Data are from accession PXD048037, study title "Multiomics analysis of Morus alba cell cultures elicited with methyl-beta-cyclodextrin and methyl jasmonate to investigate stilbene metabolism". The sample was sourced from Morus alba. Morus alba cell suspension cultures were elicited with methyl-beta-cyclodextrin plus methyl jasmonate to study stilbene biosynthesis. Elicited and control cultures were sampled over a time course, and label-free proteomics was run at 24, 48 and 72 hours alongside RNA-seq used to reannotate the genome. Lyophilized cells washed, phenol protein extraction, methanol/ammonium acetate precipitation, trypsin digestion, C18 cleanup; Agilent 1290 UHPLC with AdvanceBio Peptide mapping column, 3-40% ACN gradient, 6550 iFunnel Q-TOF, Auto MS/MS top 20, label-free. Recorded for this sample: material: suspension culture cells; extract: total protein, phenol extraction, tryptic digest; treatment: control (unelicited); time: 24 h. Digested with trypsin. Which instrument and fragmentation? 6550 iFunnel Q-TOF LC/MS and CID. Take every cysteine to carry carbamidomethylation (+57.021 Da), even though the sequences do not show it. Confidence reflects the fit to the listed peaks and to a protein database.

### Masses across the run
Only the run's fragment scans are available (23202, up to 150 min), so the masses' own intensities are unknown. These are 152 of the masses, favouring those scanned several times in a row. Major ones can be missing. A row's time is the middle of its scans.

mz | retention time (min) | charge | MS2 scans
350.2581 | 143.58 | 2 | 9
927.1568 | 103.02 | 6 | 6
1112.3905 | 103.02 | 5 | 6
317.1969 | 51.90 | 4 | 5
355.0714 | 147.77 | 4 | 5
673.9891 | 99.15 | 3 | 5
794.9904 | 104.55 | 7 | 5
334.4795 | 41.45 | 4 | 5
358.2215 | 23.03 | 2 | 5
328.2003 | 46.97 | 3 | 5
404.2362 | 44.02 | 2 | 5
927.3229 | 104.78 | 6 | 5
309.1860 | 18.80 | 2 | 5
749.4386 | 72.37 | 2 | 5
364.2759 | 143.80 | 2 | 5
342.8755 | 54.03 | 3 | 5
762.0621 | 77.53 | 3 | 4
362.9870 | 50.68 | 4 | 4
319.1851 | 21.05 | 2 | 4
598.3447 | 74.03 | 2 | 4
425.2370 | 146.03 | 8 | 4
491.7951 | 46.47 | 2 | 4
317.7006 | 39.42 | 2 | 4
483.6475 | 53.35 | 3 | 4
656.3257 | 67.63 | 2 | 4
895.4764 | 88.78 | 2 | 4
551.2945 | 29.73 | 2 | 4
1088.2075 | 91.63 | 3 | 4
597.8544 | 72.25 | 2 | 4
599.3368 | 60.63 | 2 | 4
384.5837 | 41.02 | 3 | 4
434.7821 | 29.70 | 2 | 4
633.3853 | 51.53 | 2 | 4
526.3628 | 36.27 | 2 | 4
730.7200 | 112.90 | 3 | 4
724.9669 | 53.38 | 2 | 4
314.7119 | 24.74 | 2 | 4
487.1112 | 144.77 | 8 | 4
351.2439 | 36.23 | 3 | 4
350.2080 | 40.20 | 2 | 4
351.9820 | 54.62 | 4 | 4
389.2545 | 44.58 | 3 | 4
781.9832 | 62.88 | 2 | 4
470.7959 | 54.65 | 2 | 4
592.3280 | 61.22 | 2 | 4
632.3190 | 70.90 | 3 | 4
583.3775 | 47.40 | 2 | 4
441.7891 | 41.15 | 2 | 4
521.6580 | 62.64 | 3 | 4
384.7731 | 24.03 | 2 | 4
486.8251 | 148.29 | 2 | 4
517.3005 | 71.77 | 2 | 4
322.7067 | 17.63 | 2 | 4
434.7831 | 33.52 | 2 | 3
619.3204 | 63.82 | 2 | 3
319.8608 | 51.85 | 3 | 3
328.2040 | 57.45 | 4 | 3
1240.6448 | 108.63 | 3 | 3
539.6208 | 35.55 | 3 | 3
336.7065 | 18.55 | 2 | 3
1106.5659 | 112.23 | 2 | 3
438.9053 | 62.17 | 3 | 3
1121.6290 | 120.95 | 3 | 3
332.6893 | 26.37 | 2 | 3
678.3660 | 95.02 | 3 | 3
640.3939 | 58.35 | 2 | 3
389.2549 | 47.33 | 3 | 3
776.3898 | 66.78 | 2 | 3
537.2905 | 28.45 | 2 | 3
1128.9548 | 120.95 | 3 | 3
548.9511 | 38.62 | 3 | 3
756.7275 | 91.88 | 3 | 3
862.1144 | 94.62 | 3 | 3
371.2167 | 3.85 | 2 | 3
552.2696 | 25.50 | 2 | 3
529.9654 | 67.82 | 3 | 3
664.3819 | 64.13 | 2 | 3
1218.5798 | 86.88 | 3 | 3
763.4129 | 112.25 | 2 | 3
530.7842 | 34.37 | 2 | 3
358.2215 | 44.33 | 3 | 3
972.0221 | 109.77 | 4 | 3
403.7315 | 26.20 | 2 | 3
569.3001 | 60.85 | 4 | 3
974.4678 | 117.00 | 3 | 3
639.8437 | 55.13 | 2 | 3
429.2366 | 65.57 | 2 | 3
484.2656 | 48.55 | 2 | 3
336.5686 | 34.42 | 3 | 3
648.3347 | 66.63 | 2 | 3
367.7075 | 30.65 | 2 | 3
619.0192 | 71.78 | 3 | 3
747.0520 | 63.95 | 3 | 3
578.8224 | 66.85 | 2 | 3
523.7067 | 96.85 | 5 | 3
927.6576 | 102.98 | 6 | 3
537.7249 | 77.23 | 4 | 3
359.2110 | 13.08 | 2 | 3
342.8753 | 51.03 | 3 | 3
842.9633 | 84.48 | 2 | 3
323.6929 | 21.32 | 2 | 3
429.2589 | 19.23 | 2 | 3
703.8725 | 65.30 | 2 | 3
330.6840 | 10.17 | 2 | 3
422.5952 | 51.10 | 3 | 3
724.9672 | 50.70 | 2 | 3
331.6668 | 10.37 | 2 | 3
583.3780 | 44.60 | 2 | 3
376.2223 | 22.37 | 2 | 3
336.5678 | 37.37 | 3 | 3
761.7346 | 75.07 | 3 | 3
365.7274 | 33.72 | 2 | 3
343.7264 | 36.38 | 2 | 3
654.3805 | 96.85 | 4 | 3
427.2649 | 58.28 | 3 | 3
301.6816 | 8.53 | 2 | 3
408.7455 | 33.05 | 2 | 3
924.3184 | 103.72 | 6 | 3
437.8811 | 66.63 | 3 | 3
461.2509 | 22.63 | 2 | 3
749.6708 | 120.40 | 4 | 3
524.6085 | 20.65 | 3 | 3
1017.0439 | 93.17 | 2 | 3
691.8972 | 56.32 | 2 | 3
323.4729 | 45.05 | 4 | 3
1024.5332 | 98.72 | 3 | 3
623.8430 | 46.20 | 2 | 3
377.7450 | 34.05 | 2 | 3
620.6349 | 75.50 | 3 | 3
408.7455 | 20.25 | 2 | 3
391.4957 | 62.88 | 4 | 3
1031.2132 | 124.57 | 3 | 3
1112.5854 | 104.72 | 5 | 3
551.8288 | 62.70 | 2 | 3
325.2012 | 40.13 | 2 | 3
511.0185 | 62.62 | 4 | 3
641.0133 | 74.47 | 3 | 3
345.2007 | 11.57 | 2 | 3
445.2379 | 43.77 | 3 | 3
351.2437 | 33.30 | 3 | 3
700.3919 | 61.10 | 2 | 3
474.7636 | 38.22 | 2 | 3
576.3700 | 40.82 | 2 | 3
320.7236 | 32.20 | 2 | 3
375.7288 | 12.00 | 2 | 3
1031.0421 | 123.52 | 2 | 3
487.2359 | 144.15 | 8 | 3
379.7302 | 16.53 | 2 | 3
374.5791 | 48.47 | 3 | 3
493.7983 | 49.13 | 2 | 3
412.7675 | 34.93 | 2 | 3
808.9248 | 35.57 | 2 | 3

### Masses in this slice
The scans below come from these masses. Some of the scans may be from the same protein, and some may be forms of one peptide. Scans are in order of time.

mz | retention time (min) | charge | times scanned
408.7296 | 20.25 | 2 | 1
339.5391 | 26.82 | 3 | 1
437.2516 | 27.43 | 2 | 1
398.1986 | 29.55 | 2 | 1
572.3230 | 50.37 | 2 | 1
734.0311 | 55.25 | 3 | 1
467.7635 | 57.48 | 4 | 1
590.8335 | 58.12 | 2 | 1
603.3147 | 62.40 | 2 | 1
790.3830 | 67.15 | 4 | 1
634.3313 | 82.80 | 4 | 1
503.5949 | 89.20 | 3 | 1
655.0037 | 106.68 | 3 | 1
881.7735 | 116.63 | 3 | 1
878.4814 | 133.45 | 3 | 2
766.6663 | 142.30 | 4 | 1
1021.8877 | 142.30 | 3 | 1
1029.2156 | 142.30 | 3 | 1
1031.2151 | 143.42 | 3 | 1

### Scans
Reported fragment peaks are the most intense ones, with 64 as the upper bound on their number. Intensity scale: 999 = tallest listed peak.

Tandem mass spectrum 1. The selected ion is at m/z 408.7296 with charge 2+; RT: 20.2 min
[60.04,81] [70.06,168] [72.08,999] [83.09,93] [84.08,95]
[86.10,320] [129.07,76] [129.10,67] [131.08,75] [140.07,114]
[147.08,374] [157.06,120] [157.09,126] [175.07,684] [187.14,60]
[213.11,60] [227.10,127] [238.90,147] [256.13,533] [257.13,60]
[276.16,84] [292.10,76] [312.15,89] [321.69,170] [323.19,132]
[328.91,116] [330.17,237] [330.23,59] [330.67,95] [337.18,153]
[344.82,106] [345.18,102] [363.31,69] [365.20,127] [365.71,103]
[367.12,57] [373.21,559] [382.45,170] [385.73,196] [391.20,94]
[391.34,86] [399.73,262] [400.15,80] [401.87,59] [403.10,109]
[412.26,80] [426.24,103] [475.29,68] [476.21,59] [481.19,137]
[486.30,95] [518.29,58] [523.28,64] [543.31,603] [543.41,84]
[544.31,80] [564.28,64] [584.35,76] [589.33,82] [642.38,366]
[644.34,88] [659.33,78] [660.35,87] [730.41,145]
Marked peaks:
y2 276.16
y3 373.21
y4 486.30
y5 543.31
y6 642.38
y6++ 321.69
b2 175.07
y1-H2O 129.10
b2-H2O 157.06
b3-H2O 256.13
b5-H2O 426.24
b6-H2O 523.28
a2 147.08
precursor-H2O++ 399.73
immonium P 70.06
immonium V 72.08
immonium K-NH3 84.08
immonium L/I 86.10
Top candidate: SSVGIPEK [98%]
Protein: 65-kDa microtubule-associated protein 1 (L484_012448, W9R8X5, Morus notabilis)

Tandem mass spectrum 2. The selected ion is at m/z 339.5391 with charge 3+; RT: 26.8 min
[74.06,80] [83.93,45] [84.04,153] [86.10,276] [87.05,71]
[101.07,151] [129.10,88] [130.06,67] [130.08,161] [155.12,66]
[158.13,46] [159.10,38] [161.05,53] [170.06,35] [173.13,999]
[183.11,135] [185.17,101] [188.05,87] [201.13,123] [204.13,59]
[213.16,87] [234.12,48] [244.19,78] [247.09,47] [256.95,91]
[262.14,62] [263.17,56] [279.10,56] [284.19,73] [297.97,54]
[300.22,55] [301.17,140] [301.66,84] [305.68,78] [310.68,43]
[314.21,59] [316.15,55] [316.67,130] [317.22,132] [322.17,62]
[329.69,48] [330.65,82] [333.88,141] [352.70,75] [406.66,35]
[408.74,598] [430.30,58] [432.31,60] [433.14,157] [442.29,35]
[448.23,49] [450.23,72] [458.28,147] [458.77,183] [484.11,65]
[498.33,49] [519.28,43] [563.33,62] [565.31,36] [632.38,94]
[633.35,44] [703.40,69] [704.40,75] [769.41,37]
Marked peaks:
y2 262.14
y4 519.28
y6 703.40
y7++ 408.74
y8++ 458.28
b2 201.13
b3 314.21
b5 498.33
y1-H2O 129.10
y1-NH3 130.08
b2-H2O 183.11
a2 173.13
immonium E-H2O 84.04
immonium L/I 86.10
Top candidate: TVLALKEDK [95%]
Protein: 65-kDa microtubule-associated protein 1 (L484_012448, W9R8X5, Morus notabilis)

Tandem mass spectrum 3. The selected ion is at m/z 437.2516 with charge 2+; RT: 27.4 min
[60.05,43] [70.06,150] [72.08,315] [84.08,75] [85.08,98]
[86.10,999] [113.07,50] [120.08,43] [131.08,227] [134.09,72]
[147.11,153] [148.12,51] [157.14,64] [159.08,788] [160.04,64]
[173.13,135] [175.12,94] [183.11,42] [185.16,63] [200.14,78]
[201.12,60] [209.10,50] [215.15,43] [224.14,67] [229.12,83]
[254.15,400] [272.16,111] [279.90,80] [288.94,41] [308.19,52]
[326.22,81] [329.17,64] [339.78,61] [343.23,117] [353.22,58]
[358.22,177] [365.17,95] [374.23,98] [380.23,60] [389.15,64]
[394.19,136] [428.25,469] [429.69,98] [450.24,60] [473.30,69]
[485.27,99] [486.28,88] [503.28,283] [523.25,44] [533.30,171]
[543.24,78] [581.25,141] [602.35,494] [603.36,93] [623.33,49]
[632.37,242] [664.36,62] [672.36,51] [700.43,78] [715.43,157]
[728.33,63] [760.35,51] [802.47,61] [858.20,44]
Marked peaks:
y1 147.11
y3 374.23
y4 503.28
y5 602.35
y6 715.43
y6++ 358.22
y7 802.47
b2 159.08
b3 272.16
y4-H2O 485.27
b3-H2O 254.15
b4-H2O 353.22
a2 131.08
precursor-H2O++ 428.25
internal-SL-H2O 183.11
internal-SL 201.12
internal-VE 229.12
immonium V 72.08
immonium K-NH3 84.08
immonium L/I 86.10
Top candidate: ASLVEQVK [90%]
Protein: proline--tRNA ligase (L484_022724, W9T0E9, Morus notabilis)

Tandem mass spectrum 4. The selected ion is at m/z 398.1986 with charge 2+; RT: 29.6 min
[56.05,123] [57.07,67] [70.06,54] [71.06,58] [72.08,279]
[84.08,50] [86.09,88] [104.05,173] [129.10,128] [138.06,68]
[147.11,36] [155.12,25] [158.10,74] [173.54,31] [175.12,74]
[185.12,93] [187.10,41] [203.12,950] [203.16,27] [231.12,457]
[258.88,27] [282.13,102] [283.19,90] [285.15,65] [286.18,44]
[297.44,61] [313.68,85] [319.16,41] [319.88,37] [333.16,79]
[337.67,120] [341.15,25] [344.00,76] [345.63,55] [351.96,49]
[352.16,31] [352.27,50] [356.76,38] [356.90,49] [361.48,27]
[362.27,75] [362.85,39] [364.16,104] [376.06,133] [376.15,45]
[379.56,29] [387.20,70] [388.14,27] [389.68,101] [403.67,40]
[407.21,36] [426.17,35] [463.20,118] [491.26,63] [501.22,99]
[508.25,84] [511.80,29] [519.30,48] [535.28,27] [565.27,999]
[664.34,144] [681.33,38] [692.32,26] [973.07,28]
Marked peaks:
y1 175.12
y4 508.25
y5 565.27
y6 664.34
b2 231.12
a2 203.12
precursor-NH3++ 389.68
immonium V 72.08
immonium M 104.05
Top candidate: MVGFGER [90%]
Protein: Endoglucanase (L484_015352, W9RC29, Morus notabilis)

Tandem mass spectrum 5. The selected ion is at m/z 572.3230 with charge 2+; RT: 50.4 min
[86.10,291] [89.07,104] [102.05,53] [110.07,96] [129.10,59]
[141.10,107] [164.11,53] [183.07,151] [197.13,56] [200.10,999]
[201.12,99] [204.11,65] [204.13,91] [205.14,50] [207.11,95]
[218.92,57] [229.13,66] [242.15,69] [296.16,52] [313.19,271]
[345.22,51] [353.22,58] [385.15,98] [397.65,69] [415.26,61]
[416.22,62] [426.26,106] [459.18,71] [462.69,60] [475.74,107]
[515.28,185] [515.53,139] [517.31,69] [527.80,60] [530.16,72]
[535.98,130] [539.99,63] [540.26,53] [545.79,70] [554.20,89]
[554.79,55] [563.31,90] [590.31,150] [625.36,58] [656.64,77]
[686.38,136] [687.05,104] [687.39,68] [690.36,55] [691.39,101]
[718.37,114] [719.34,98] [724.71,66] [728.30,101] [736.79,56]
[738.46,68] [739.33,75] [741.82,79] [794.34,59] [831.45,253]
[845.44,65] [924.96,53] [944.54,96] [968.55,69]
Marked peaks:
y6 590.31
y7 718.37
y8 831.45
y9 944.54
b2 200.10
b3 313.19
b4 426.26
b6 625.36
b7 738.46
y10-H2O++ 527.80
b2-NH3 183.07
b3-NH3 296.16
precursor-H2O++ 563.31
internal-QL 242.15
immonium L/I 86.10
Top candidate: AQLLQALSDGK [99%]
Protein: 65-kDa microtubule-associated protein 1 (L484_012448, W9R8X5, Morus notabilis)

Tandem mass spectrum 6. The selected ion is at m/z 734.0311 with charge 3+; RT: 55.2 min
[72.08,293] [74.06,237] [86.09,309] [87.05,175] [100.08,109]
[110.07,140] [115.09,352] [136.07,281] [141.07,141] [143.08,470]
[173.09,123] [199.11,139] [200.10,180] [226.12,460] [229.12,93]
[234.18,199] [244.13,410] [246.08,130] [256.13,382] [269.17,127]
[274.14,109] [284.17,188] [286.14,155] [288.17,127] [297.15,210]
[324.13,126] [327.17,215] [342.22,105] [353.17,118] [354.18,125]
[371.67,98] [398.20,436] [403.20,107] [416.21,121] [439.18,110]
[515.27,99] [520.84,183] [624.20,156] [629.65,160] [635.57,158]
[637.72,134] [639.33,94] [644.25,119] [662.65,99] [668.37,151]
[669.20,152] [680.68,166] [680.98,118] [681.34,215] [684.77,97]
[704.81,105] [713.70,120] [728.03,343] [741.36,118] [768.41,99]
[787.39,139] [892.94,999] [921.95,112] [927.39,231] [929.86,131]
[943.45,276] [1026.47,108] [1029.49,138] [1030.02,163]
Marked peaks:
y1++ 74.06
y2 284.17
y3++ 200.10
y8 927.39
y9 1026.47
y16++ 892.94
y17++ 943.45
y19++ 1029.49
b2 143.08
b3 244.13
b5 416.21
b3-H2O 226.12
b4-H2O 297.15
b5-H2O 398.20
a2 115.09
precursor-H2O+++ 728.03
internal-AT 173.09
internal-TPG 256.13
internal-VAD 286.14
immonium V 72.08
immonium L/I 86.09
immonium H 110.07
immonium Y 136.07
Top candidate: AATATPGTLYVQVADPNMDHK [90%]
Protein: Endoglucanase (L484_015352, W9RC29, Morus notabilis)

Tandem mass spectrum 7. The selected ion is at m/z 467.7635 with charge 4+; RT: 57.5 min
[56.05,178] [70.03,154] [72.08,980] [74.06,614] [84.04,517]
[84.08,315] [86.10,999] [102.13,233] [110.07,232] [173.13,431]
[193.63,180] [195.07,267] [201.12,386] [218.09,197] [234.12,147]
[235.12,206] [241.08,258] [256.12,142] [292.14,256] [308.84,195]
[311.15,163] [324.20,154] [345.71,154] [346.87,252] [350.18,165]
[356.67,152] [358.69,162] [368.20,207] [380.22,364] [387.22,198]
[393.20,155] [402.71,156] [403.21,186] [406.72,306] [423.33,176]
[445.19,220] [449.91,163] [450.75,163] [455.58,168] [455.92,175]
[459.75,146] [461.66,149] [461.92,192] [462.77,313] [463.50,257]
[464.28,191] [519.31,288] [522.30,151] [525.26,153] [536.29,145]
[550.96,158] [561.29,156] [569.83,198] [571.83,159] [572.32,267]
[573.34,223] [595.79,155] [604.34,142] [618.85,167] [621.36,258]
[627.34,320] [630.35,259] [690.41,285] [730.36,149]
Marked peaks:
y1++ 74.06
y6 561.29
y9++ 462.77
y9+++ 308.84
y10++ 519.31
y11++ 569.83
y11+++ 380.22
y12++ 627.34
b2 201.12
b4 387.22
b7 730.36
a2 173.13
precursor-NH3++++ 463.50
internal-LDDT 445.19
immonium V 72.08
immonium L/I 86.10
immonium H 110.07
Top candidate: VTVSLDDTIILHGGGDKK [90%]
Protein: Chaperonin CPN60-like 2 (L484_005105, W9SI39, Morus notabilis)

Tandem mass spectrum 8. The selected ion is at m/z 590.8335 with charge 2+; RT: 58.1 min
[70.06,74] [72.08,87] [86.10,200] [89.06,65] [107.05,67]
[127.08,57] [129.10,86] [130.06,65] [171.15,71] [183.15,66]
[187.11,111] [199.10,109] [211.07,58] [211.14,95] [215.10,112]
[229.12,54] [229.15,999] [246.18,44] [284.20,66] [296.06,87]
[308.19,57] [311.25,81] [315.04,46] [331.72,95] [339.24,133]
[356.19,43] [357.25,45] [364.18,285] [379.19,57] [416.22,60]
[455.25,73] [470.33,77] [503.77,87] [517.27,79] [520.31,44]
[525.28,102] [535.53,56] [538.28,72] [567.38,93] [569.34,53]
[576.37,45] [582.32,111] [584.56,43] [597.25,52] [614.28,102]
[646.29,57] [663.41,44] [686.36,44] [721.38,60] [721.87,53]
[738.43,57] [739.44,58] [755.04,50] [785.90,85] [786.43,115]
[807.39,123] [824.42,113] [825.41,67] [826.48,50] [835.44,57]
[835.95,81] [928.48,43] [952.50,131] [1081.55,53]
Marked peaks:
y2 229.15
y3 357.25
y4 470.33
y5 567.38
y5++ 284.20
b2 215.10
b6 614.28
b8 824.42
b9 952.50
b10++ 525.28
y2-H2O 211.14
b6-NH3 597.25
b8-NH3 807.39
a2 187.11
precursor-NH3++ 582.32
internal-DL 229.12
immonium P 70.06
immonium V 72.08
immonium L/I 86.10
Top candidate: VDLDGNPIKPL [99%]
Protein: UDP-glucuronate decarboxylase (L484_014097, W9RBY6, Morus notabilis)

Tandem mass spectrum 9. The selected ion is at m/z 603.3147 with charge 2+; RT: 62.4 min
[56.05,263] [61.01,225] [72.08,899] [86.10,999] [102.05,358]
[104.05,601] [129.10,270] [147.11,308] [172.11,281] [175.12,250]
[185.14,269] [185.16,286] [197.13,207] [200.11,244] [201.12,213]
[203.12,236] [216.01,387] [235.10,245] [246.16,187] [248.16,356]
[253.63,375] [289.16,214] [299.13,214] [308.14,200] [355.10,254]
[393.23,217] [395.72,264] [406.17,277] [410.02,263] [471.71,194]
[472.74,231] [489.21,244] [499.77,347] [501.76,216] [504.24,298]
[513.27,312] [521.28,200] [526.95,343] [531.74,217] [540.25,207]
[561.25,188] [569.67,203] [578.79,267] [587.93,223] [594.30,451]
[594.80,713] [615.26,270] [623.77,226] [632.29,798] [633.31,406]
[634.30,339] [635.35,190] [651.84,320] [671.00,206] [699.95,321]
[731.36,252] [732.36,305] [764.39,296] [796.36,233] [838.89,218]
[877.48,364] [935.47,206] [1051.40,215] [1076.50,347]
Marked peaks:
y1 175.12
y2 246.16
y3 393.23
y5 635.35
y6 764.39
y7 877.48
b2 200.11
a2 172.11
precursor-H2O++ 594.30
precursor-NH3++ 594.80
immonium L/I 86.10
Top candidate: QAELEEIFAR [99%]
Protein: 65-kDa microtubule-associated protein 1 (L484_012448, W9R8X5, Morus notabilis)

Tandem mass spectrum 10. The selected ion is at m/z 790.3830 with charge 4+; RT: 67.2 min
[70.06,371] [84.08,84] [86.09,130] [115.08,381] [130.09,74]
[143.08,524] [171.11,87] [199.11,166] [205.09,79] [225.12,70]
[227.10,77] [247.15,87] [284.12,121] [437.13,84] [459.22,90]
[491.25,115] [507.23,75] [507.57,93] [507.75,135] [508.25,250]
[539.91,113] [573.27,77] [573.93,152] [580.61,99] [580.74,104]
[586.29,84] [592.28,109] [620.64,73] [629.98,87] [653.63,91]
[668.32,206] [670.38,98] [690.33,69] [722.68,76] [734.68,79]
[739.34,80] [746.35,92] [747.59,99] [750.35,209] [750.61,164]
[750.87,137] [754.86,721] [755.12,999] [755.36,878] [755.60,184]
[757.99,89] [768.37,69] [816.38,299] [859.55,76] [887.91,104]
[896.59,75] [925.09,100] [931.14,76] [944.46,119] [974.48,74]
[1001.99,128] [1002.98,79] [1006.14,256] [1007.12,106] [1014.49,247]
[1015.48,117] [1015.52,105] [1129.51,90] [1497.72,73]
Marked peaks:
y6 816.38
y7++ 459.22
y8 1014.49
y8++ 507.75
y9 1129.51
y13 1497.72
y27+++ 1006.14
y27++++ 754.86
b2 143.08
b18+++ 620.64
b20++ 1015.48
y1-NH3 130.09
y4-NH3 573.27
internal-PTPEQW 739.34
immonium P 70.06
y27++++ isotope 755.12
y27++++ 2nd isotope 755.36
Top candidate: AAPEGSFVLLHGCAHNPTGIDPTPEQWEK [90%]
Protein: Aspartate aminotransferase (L484_014455, W9QJN2, Morus notabilis)

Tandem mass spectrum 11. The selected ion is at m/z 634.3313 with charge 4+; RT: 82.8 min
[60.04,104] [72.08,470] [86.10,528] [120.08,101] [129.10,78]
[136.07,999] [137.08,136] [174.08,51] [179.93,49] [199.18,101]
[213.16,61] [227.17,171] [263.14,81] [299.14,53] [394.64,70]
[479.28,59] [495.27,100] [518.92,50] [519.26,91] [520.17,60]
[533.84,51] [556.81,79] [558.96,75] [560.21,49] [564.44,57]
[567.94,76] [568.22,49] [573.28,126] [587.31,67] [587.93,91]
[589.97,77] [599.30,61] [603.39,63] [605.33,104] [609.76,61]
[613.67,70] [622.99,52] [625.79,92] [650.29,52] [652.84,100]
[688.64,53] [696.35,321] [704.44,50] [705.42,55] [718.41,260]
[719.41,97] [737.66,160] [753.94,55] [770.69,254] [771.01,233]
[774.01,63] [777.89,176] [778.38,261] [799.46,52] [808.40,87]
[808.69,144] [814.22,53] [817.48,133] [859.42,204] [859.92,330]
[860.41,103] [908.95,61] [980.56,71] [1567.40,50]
Marked peaks:
y10++ 587.31
y11++ 652.84
y12++ 696.35
y13++ 777.89
y13+++ 518.92
y14++ 859.42
y14+++ 573.28
y15++ 908.95
b5 605.33
b6 718.41
b7 817.48
b14++ 859.92
b7-H2O 799.46
immonium S 60.04
immonium V 72.08
immonium L/I 86.10
immonium Y 136.07
y13+++ isotope 519.26
y13++ isotope 778.38
Top candidate: [Acetyl]-ATKVYIVYYSMYGHVEKLAEK [90%]
Protein: NAD(P)H dehydrogenase (quinone) (L484_002936, W9SHP8, Morus notabilis)

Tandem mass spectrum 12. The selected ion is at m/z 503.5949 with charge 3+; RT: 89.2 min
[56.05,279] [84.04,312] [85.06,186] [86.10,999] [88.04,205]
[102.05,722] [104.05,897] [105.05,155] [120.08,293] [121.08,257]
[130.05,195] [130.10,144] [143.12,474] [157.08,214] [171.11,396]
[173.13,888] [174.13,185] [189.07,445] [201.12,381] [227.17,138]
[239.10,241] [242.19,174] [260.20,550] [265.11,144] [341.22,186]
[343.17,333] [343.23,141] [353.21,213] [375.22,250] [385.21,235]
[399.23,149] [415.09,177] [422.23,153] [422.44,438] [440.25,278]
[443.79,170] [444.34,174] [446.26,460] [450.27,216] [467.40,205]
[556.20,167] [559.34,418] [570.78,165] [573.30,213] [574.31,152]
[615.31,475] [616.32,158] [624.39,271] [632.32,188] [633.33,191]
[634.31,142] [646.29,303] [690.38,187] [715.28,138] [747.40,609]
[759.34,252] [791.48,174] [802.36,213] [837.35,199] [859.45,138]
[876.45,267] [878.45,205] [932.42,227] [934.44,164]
Marked peaks:
y2 260.20
y3 375.22
y4 446.26
y5 559.34
y6 690.38
y7 747.40
y8 876.45
b2 201.12
b6 633.33
y2-H2O 242.19
b6-H2O 615.31
b9-H2O 932.42
a2 173.13
internal-VGLD 385.21
immonium L/I 86.10
immonium E 102.05
immonium M 104.05
immonium F 120.08
Top candidate: TVGLDFEGMIADIK [99%]
Protein: Aspartate aminotransferase (L484_014455, W9QJN2, Morus notabilis)

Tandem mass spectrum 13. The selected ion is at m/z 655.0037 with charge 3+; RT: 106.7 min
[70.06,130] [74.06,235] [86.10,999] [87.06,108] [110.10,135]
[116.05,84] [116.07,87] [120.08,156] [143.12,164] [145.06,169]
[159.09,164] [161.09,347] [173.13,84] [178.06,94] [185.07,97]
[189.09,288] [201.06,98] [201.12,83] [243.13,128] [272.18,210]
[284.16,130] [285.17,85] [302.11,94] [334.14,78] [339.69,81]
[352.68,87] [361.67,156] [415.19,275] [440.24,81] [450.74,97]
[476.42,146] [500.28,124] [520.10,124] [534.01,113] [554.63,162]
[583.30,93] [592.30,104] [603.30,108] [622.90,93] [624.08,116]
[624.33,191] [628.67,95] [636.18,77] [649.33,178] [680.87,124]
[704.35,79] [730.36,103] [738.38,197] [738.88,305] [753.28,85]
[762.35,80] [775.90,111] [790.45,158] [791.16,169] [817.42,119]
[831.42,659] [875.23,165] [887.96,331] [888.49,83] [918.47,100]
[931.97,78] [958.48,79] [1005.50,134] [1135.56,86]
Marked peaks:
y3 440.24
y4 603.30
y5 704.35
y5++ 352.68
y6 817.42
y7 918.47
y8 1005.50
y10++ 624.33
y11++ 680.87
y12++ 738.38
y13++ 831.42
y14++ 887.96
b2 189.09
b8 958.48
y7-H2O++ 450.74
b3-H2O 284.16
a2 161.09
precursor-NH3+++ 649.33
immonium L/I 86.10
immonium W 159.09
Top candidate: TSLWDLLESTLTYQHR [99%]
Protein: UDP-glucuronate decarboxylase (L484_014097, W9RBY6, Morus notabilis)

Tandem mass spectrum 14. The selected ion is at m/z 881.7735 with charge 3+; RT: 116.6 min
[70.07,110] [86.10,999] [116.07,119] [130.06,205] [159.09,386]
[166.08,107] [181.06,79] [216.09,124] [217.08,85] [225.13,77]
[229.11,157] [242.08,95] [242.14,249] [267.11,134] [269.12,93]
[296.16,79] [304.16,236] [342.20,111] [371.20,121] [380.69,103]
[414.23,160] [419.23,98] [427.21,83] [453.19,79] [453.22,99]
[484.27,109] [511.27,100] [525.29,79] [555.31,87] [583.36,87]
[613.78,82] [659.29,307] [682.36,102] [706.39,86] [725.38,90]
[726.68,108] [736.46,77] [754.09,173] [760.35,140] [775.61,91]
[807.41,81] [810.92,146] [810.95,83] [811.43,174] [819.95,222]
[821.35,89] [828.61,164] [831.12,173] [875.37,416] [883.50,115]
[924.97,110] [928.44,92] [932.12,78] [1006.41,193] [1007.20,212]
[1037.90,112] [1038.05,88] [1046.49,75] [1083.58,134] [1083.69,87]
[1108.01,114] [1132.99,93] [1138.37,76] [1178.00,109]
Marked peaks: none
Top candidate: unknown

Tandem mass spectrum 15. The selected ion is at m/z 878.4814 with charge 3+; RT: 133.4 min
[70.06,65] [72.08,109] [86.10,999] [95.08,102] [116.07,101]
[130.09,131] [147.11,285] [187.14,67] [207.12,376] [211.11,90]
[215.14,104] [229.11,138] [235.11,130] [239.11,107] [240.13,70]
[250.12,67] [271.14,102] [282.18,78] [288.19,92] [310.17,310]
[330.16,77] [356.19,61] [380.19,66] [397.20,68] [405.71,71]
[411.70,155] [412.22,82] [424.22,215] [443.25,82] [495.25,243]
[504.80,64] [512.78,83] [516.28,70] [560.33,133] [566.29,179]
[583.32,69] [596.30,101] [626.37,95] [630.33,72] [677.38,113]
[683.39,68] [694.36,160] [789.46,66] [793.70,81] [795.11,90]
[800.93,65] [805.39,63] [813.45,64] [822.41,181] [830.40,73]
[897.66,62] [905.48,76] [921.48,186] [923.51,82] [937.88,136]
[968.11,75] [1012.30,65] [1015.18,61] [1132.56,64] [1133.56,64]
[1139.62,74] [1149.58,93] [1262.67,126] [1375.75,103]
Marked peaks:
y1 147.11
y2 310.17
y3 424.22
y4 495.25
y5 566.29
y6 694.36
y7 822.41
y7++ 411.70
y8 921.48
y10 1149.58
y11 1262.67
y12 1375.75
b2 235.11
b5 516.28
b8 830.40
y1-NH3 130.09
y7-NH3 805.39
y10-NH3 1132.56
internal-LT-CO 187.14
internal-LT 215.14
internal-QAA 271.14
internal-VQQ 356.19
internal-PLAD 397.20
internal-TILD 443.25
internal-PLADAQ 596.30
immonium P 70.06
immonium L/I 86.10
y10-NH3 isotope 1133.56
Top candidate: AYPLADAQLTITILDLVQQAANYK [99%]
Protein: a variant or close relative of NHP2-like protein 1 (L484_008494, W9SVL6, Morus notabilis)

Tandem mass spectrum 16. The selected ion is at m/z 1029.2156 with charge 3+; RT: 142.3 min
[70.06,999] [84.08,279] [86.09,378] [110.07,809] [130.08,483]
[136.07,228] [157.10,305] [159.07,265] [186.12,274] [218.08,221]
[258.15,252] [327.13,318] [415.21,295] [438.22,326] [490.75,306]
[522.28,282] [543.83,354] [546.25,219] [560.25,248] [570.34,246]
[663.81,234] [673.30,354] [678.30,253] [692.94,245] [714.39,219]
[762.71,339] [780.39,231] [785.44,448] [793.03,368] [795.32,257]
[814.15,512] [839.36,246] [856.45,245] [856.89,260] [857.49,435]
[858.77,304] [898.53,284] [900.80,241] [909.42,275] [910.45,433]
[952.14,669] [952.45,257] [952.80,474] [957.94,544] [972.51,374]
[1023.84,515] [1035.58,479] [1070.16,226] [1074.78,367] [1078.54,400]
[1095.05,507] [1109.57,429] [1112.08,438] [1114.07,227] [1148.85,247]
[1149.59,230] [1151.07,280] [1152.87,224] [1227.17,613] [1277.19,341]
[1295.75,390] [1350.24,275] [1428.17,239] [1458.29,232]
Marked peaks:
y7 785.44
y8 898.53
y9 1035.58
y20++ 1112.08
y22++ 1227.17
y24++ 1350.24
y26+++ 972.51
b3 258.15
b21++ 1151.07
y1-NH3 130.08
b7-H2O 714.39
immonium P 70.06
immonium L/I 86.09
immonium H 110.07
Top candidate: GISEFVVMAADTEPLEILLHLPLLAEDK with a sodium ion in place of a proton (+21.982 Da); the site is not settled [40%]
Protein: a variant or close relative of NHP2-like protein 1 (L484_008494, W9SVL6, Morus notabilis), if the peptide is right

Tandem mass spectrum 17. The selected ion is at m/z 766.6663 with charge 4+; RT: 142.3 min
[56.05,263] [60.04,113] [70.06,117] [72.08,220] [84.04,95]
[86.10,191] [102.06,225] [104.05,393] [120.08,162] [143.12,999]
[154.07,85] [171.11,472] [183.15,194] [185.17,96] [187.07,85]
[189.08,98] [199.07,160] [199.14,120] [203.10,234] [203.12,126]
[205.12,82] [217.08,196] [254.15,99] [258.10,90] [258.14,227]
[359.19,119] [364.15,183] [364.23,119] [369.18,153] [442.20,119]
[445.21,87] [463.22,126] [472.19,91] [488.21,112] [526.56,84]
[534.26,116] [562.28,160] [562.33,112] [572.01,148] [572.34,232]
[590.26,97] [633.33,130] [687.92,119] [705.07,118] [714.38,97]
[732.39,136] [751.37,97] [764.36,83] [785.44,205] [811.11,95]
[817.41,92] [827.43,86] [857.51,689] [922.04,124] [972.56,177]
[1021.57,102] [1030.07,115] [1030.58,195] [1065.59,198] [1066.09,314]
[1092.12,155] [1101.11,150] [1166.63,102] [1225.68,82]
Marked peaks:
y7 785.44
y12++ 687.92
y15++ 857.51
y15+++ 572.01
y16++ 922.04
y17++ 972.56
y18++ 1030.07
y19++ 1065.59
y20++ 1101.11
y21++ 1166.63
y22+++ 811.11
b2 171.11
b3 258.14
b5 534.26
b6 633.33
b7 732.39
y18-NH3++ 1021.57
y20-H2O++ 1092.12
b4-H2O 369.18
b7-H2O 714.38
a2 143.12
internal-AD 187.07
internal-VV 199.14
internal-SE 217.08
internal-SEF 364.15
internal-SEFV 463.22
immonium S 60.04
immonium P 70.06
immonium V 72.08
immonium E-H2O 84.04
immonium L/I 86.10
immonium E 102.06
immonium M 104.05
immonium F 120.08
y15+++ isotope 572.34
y18++ isotope 1030.58
y19++ isotope 1066.09
Top candidate: GISEFVVMAADTEPLEILLHLPLLAEDK [90%]
Protein: a variant or close relative of NHP2-like protein 1 (L484_008494, W9SVL6, Morus notabilis)

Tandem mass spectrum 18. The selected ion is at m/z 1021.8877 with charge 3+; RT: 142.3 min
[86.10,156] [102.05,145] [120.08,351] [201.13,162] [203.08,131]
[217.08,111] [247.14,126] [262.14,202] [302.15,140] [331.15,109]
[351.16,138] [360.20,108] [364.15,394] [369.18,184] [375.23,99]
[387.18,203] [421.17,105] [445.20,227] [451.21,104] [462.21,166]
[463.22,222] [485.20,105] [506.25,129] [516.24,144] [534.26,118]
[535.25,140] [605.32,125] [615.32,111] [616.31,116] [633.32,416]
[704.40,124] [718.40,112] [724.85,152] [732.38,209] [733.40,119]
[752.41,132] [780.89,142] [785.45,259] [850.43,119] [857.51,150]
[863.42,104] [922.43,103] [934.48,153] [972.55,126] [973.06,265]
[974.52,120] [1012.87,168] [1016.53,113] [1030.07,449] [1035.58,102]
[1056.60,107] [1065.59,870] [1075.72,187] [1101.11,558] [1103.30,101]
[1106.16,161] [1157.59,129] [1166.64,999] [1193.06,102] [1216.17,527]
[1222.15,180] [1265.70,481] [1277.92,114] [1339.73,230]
Same neutral mass as scan 17, in a different charge state and at about the same time. The peaks in common include scan 17's b7, y7, y15++, y17++, y18++, y19++, y20++ and y21++.
Marked peaks:
y2 262.14
y4 462.21
y7 785.45
y9 1035.58
y15++ 857.51
y17++ 972.55
y18++ 1030.07
y19++ 1065.59
y20++ 1101.11
y21++ 1166.64
y22++ 1216.17
y23++ 1265.70
b5 534.26
b6 633.32
b7 732.38
b8 863.42
b9 934.48
y19-H2O++ 1056.60
b4-H2O 369.18
b5-H2O 516.24
b6-H2O 615.32
a7 704.40
internal-SE 217.08
internal-FV 247.14
internal-SEF 364.15
internal-SEFV 463.22
immonium L/I 86.10
immonium F 120.08
y17++ isotope 973.06
Top candidate: GISEFVVMAADTEPLEILLHLPLLAEDK [90%]
Protein: a variant or close relative of NHP2-like protein 1 (L484_008494, W9SVL6, Morus notabilis)

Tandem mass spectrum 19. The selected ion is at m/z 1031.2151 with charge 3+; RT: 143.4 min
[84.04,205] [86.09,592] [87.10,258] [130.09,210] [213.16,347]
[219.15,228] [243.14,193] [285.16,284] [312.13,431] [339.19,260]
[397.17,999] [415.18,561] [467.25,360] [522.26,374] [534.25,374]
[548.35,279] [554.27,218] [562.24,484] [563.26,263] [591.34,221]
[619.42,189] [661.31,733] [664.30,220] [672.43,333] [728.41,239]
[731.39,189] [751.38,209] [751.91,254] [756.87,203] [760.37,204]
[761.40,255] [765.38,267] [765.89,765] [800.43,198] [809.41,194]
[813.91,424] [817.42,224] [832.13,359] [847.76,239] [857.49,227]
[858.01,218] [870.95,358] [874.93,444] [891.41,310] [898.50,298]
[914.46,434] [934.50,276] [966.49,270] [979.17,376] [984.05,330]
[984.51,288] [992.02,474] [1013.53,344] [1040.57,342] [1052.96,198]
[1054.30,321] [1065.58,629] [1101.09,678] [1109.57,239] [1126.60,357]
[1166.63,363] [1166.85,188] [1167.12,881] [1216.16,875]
Marked peaks:
y8 898.50
y15++ 857.49
y19++ 1065.58
y20++ 1101.09
y21++ 1166.63
y22++ 1216.16
b4 415.18
b5 562.24
b6 661.31
b7 760.37
b8 891.41
y1-NH3 130.09
b4-H2O 397.17
a5 534.25
immonium E-H2O 84.04
immonium L/I 86.09
Top candidate: [Formyl]-GISEFVVMAADTEPLEILLHLPLLAEDK [30%] / GIS[Formyl]EFVVMAADTEPLEILLHLPLLAEDK [5%]
Protein: a variant or close relative of NHP2-like protein 1 (L484_008494, W9SVL6, Morus notabilis), if the peptide is right

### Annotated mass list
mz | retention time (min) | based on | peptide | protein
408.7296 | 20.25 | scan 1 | SSVGIPEK | 65-kDa microtubule-associated protein 1 (W9R8X5)
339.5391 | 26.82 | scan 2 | TVLALKEDK | 65-kDa microtubule-associated protein 1 (W9R8X5)
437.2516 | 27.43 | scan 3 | ASLVEQVK | proline--tRNA ligase (W9T0E9)
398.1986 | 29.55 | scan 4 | MVGFGER | Endoglucanase (W9RC29)
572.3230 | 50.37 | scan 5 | AQLLQALSDGK | 65-kDa microtubule-associated protein 1 (W9R8X5)
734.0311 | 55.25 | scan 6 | AATATPGTLYVQVADPNMDHK | Endoglucanase (W9RC29)
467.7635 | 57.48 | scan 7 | VTVSLDDTIILHGGGDKK | Chaperonin CPN60-like 2 (W9SI39)
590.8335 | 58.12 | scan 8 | VDLDGNPIKPL | UDP-glucuronate decarboxylase (W9RBY6)
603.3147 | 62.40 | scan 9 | QAELEEIFAR | 65-kDa microtubule-associated protein 1 (W9R8X5)
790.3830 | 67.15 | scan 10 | AAPEGSFVLLHGCAHNPTGIDPTPEQWEK | Aspartate aminotransferase (W9QJN2)
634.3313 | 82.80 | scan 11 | [Acetyl]-ATKVYIVYYSMYGHVEKLAEK | NAD(P)H dehydrogenase (quinone) (W9SHP8)
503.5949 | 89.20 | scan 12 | TVGLDFEGMIADIK | Aspartate aminotransferase (W9QJN2)
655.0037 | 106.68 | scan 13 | TSLWDLLESTLTYQHR | UDP-glucuronate decarboxylase (W9RBY6)
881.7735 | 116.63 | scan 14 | unknown | -
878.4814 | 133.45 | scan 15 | AYPLADAQLTITILDLVQQAANYK | a variant or close relative of NHP2-like protein 1 (W9SVL6)
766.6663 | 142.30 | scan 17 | GISEFVVMAADTEPLEILLHLPLLAEDK | a variant or close relative of NHP2-like protein 1 (W9SVL6)
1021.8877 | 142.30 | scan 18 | GISEFVVMAADTEPLEILLHLPLLAEDK | a variant or close relative of NHP2-like protein 1 (W9SVL6)
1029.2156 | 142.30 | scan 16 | GISEFVVMAADTEPLEILLHLPLLAEDK and a sodium ion in place of a proton (+21.982 Da), position not fixed by the fragments (only a guess) | a variant or close relative of NHP2-like protein 1 (W9SVL6), if the peptide is right
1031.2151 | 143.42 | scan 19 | [Formyl]-GISEFVVMAADTEPLEILLHLPLLAEDK (only a guess) | a variant or close relative of NHP2-like protein 1 (W9SVL6), if the peptide is right

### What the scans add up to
- Scans 1, 2, 5 and 9: 4 peptides of 65-kDa microtubule-associated protein 1 (L484_012448, W9R8X5, Morus notabilis). These scans cover residues 161-171, 185-192, 333-341 and 423-432 of its 679 residues.
- Scans 4 and 6: 2 peptides of Endoglucanase (L484_015352, W9RC29, Morus notabilis). These scans cover residues 132-152 and 402-408 of its 495 residues.
- Scans 8 and 13: 2 peptides of UDP-glucuronate decarboxylase (L484_014097, W9RBY6, Morus notabilis). These scans cover residues 7-17 and 357-372 of its 389 residues.
- Scans 10 and 12: 2 peptides of Aspartate aminotransferase (L484_014455, W9QJN2, Morus notabilis). These scans cover residues 234-276 of its 482 residues.
- Scans 15, 17 and 18: 2 peptides of NHP2-like protein 1 (L484_008494, W9SVL6, Morus notabilis) or of its close relatives. Scans 16 and 19 may belong here too.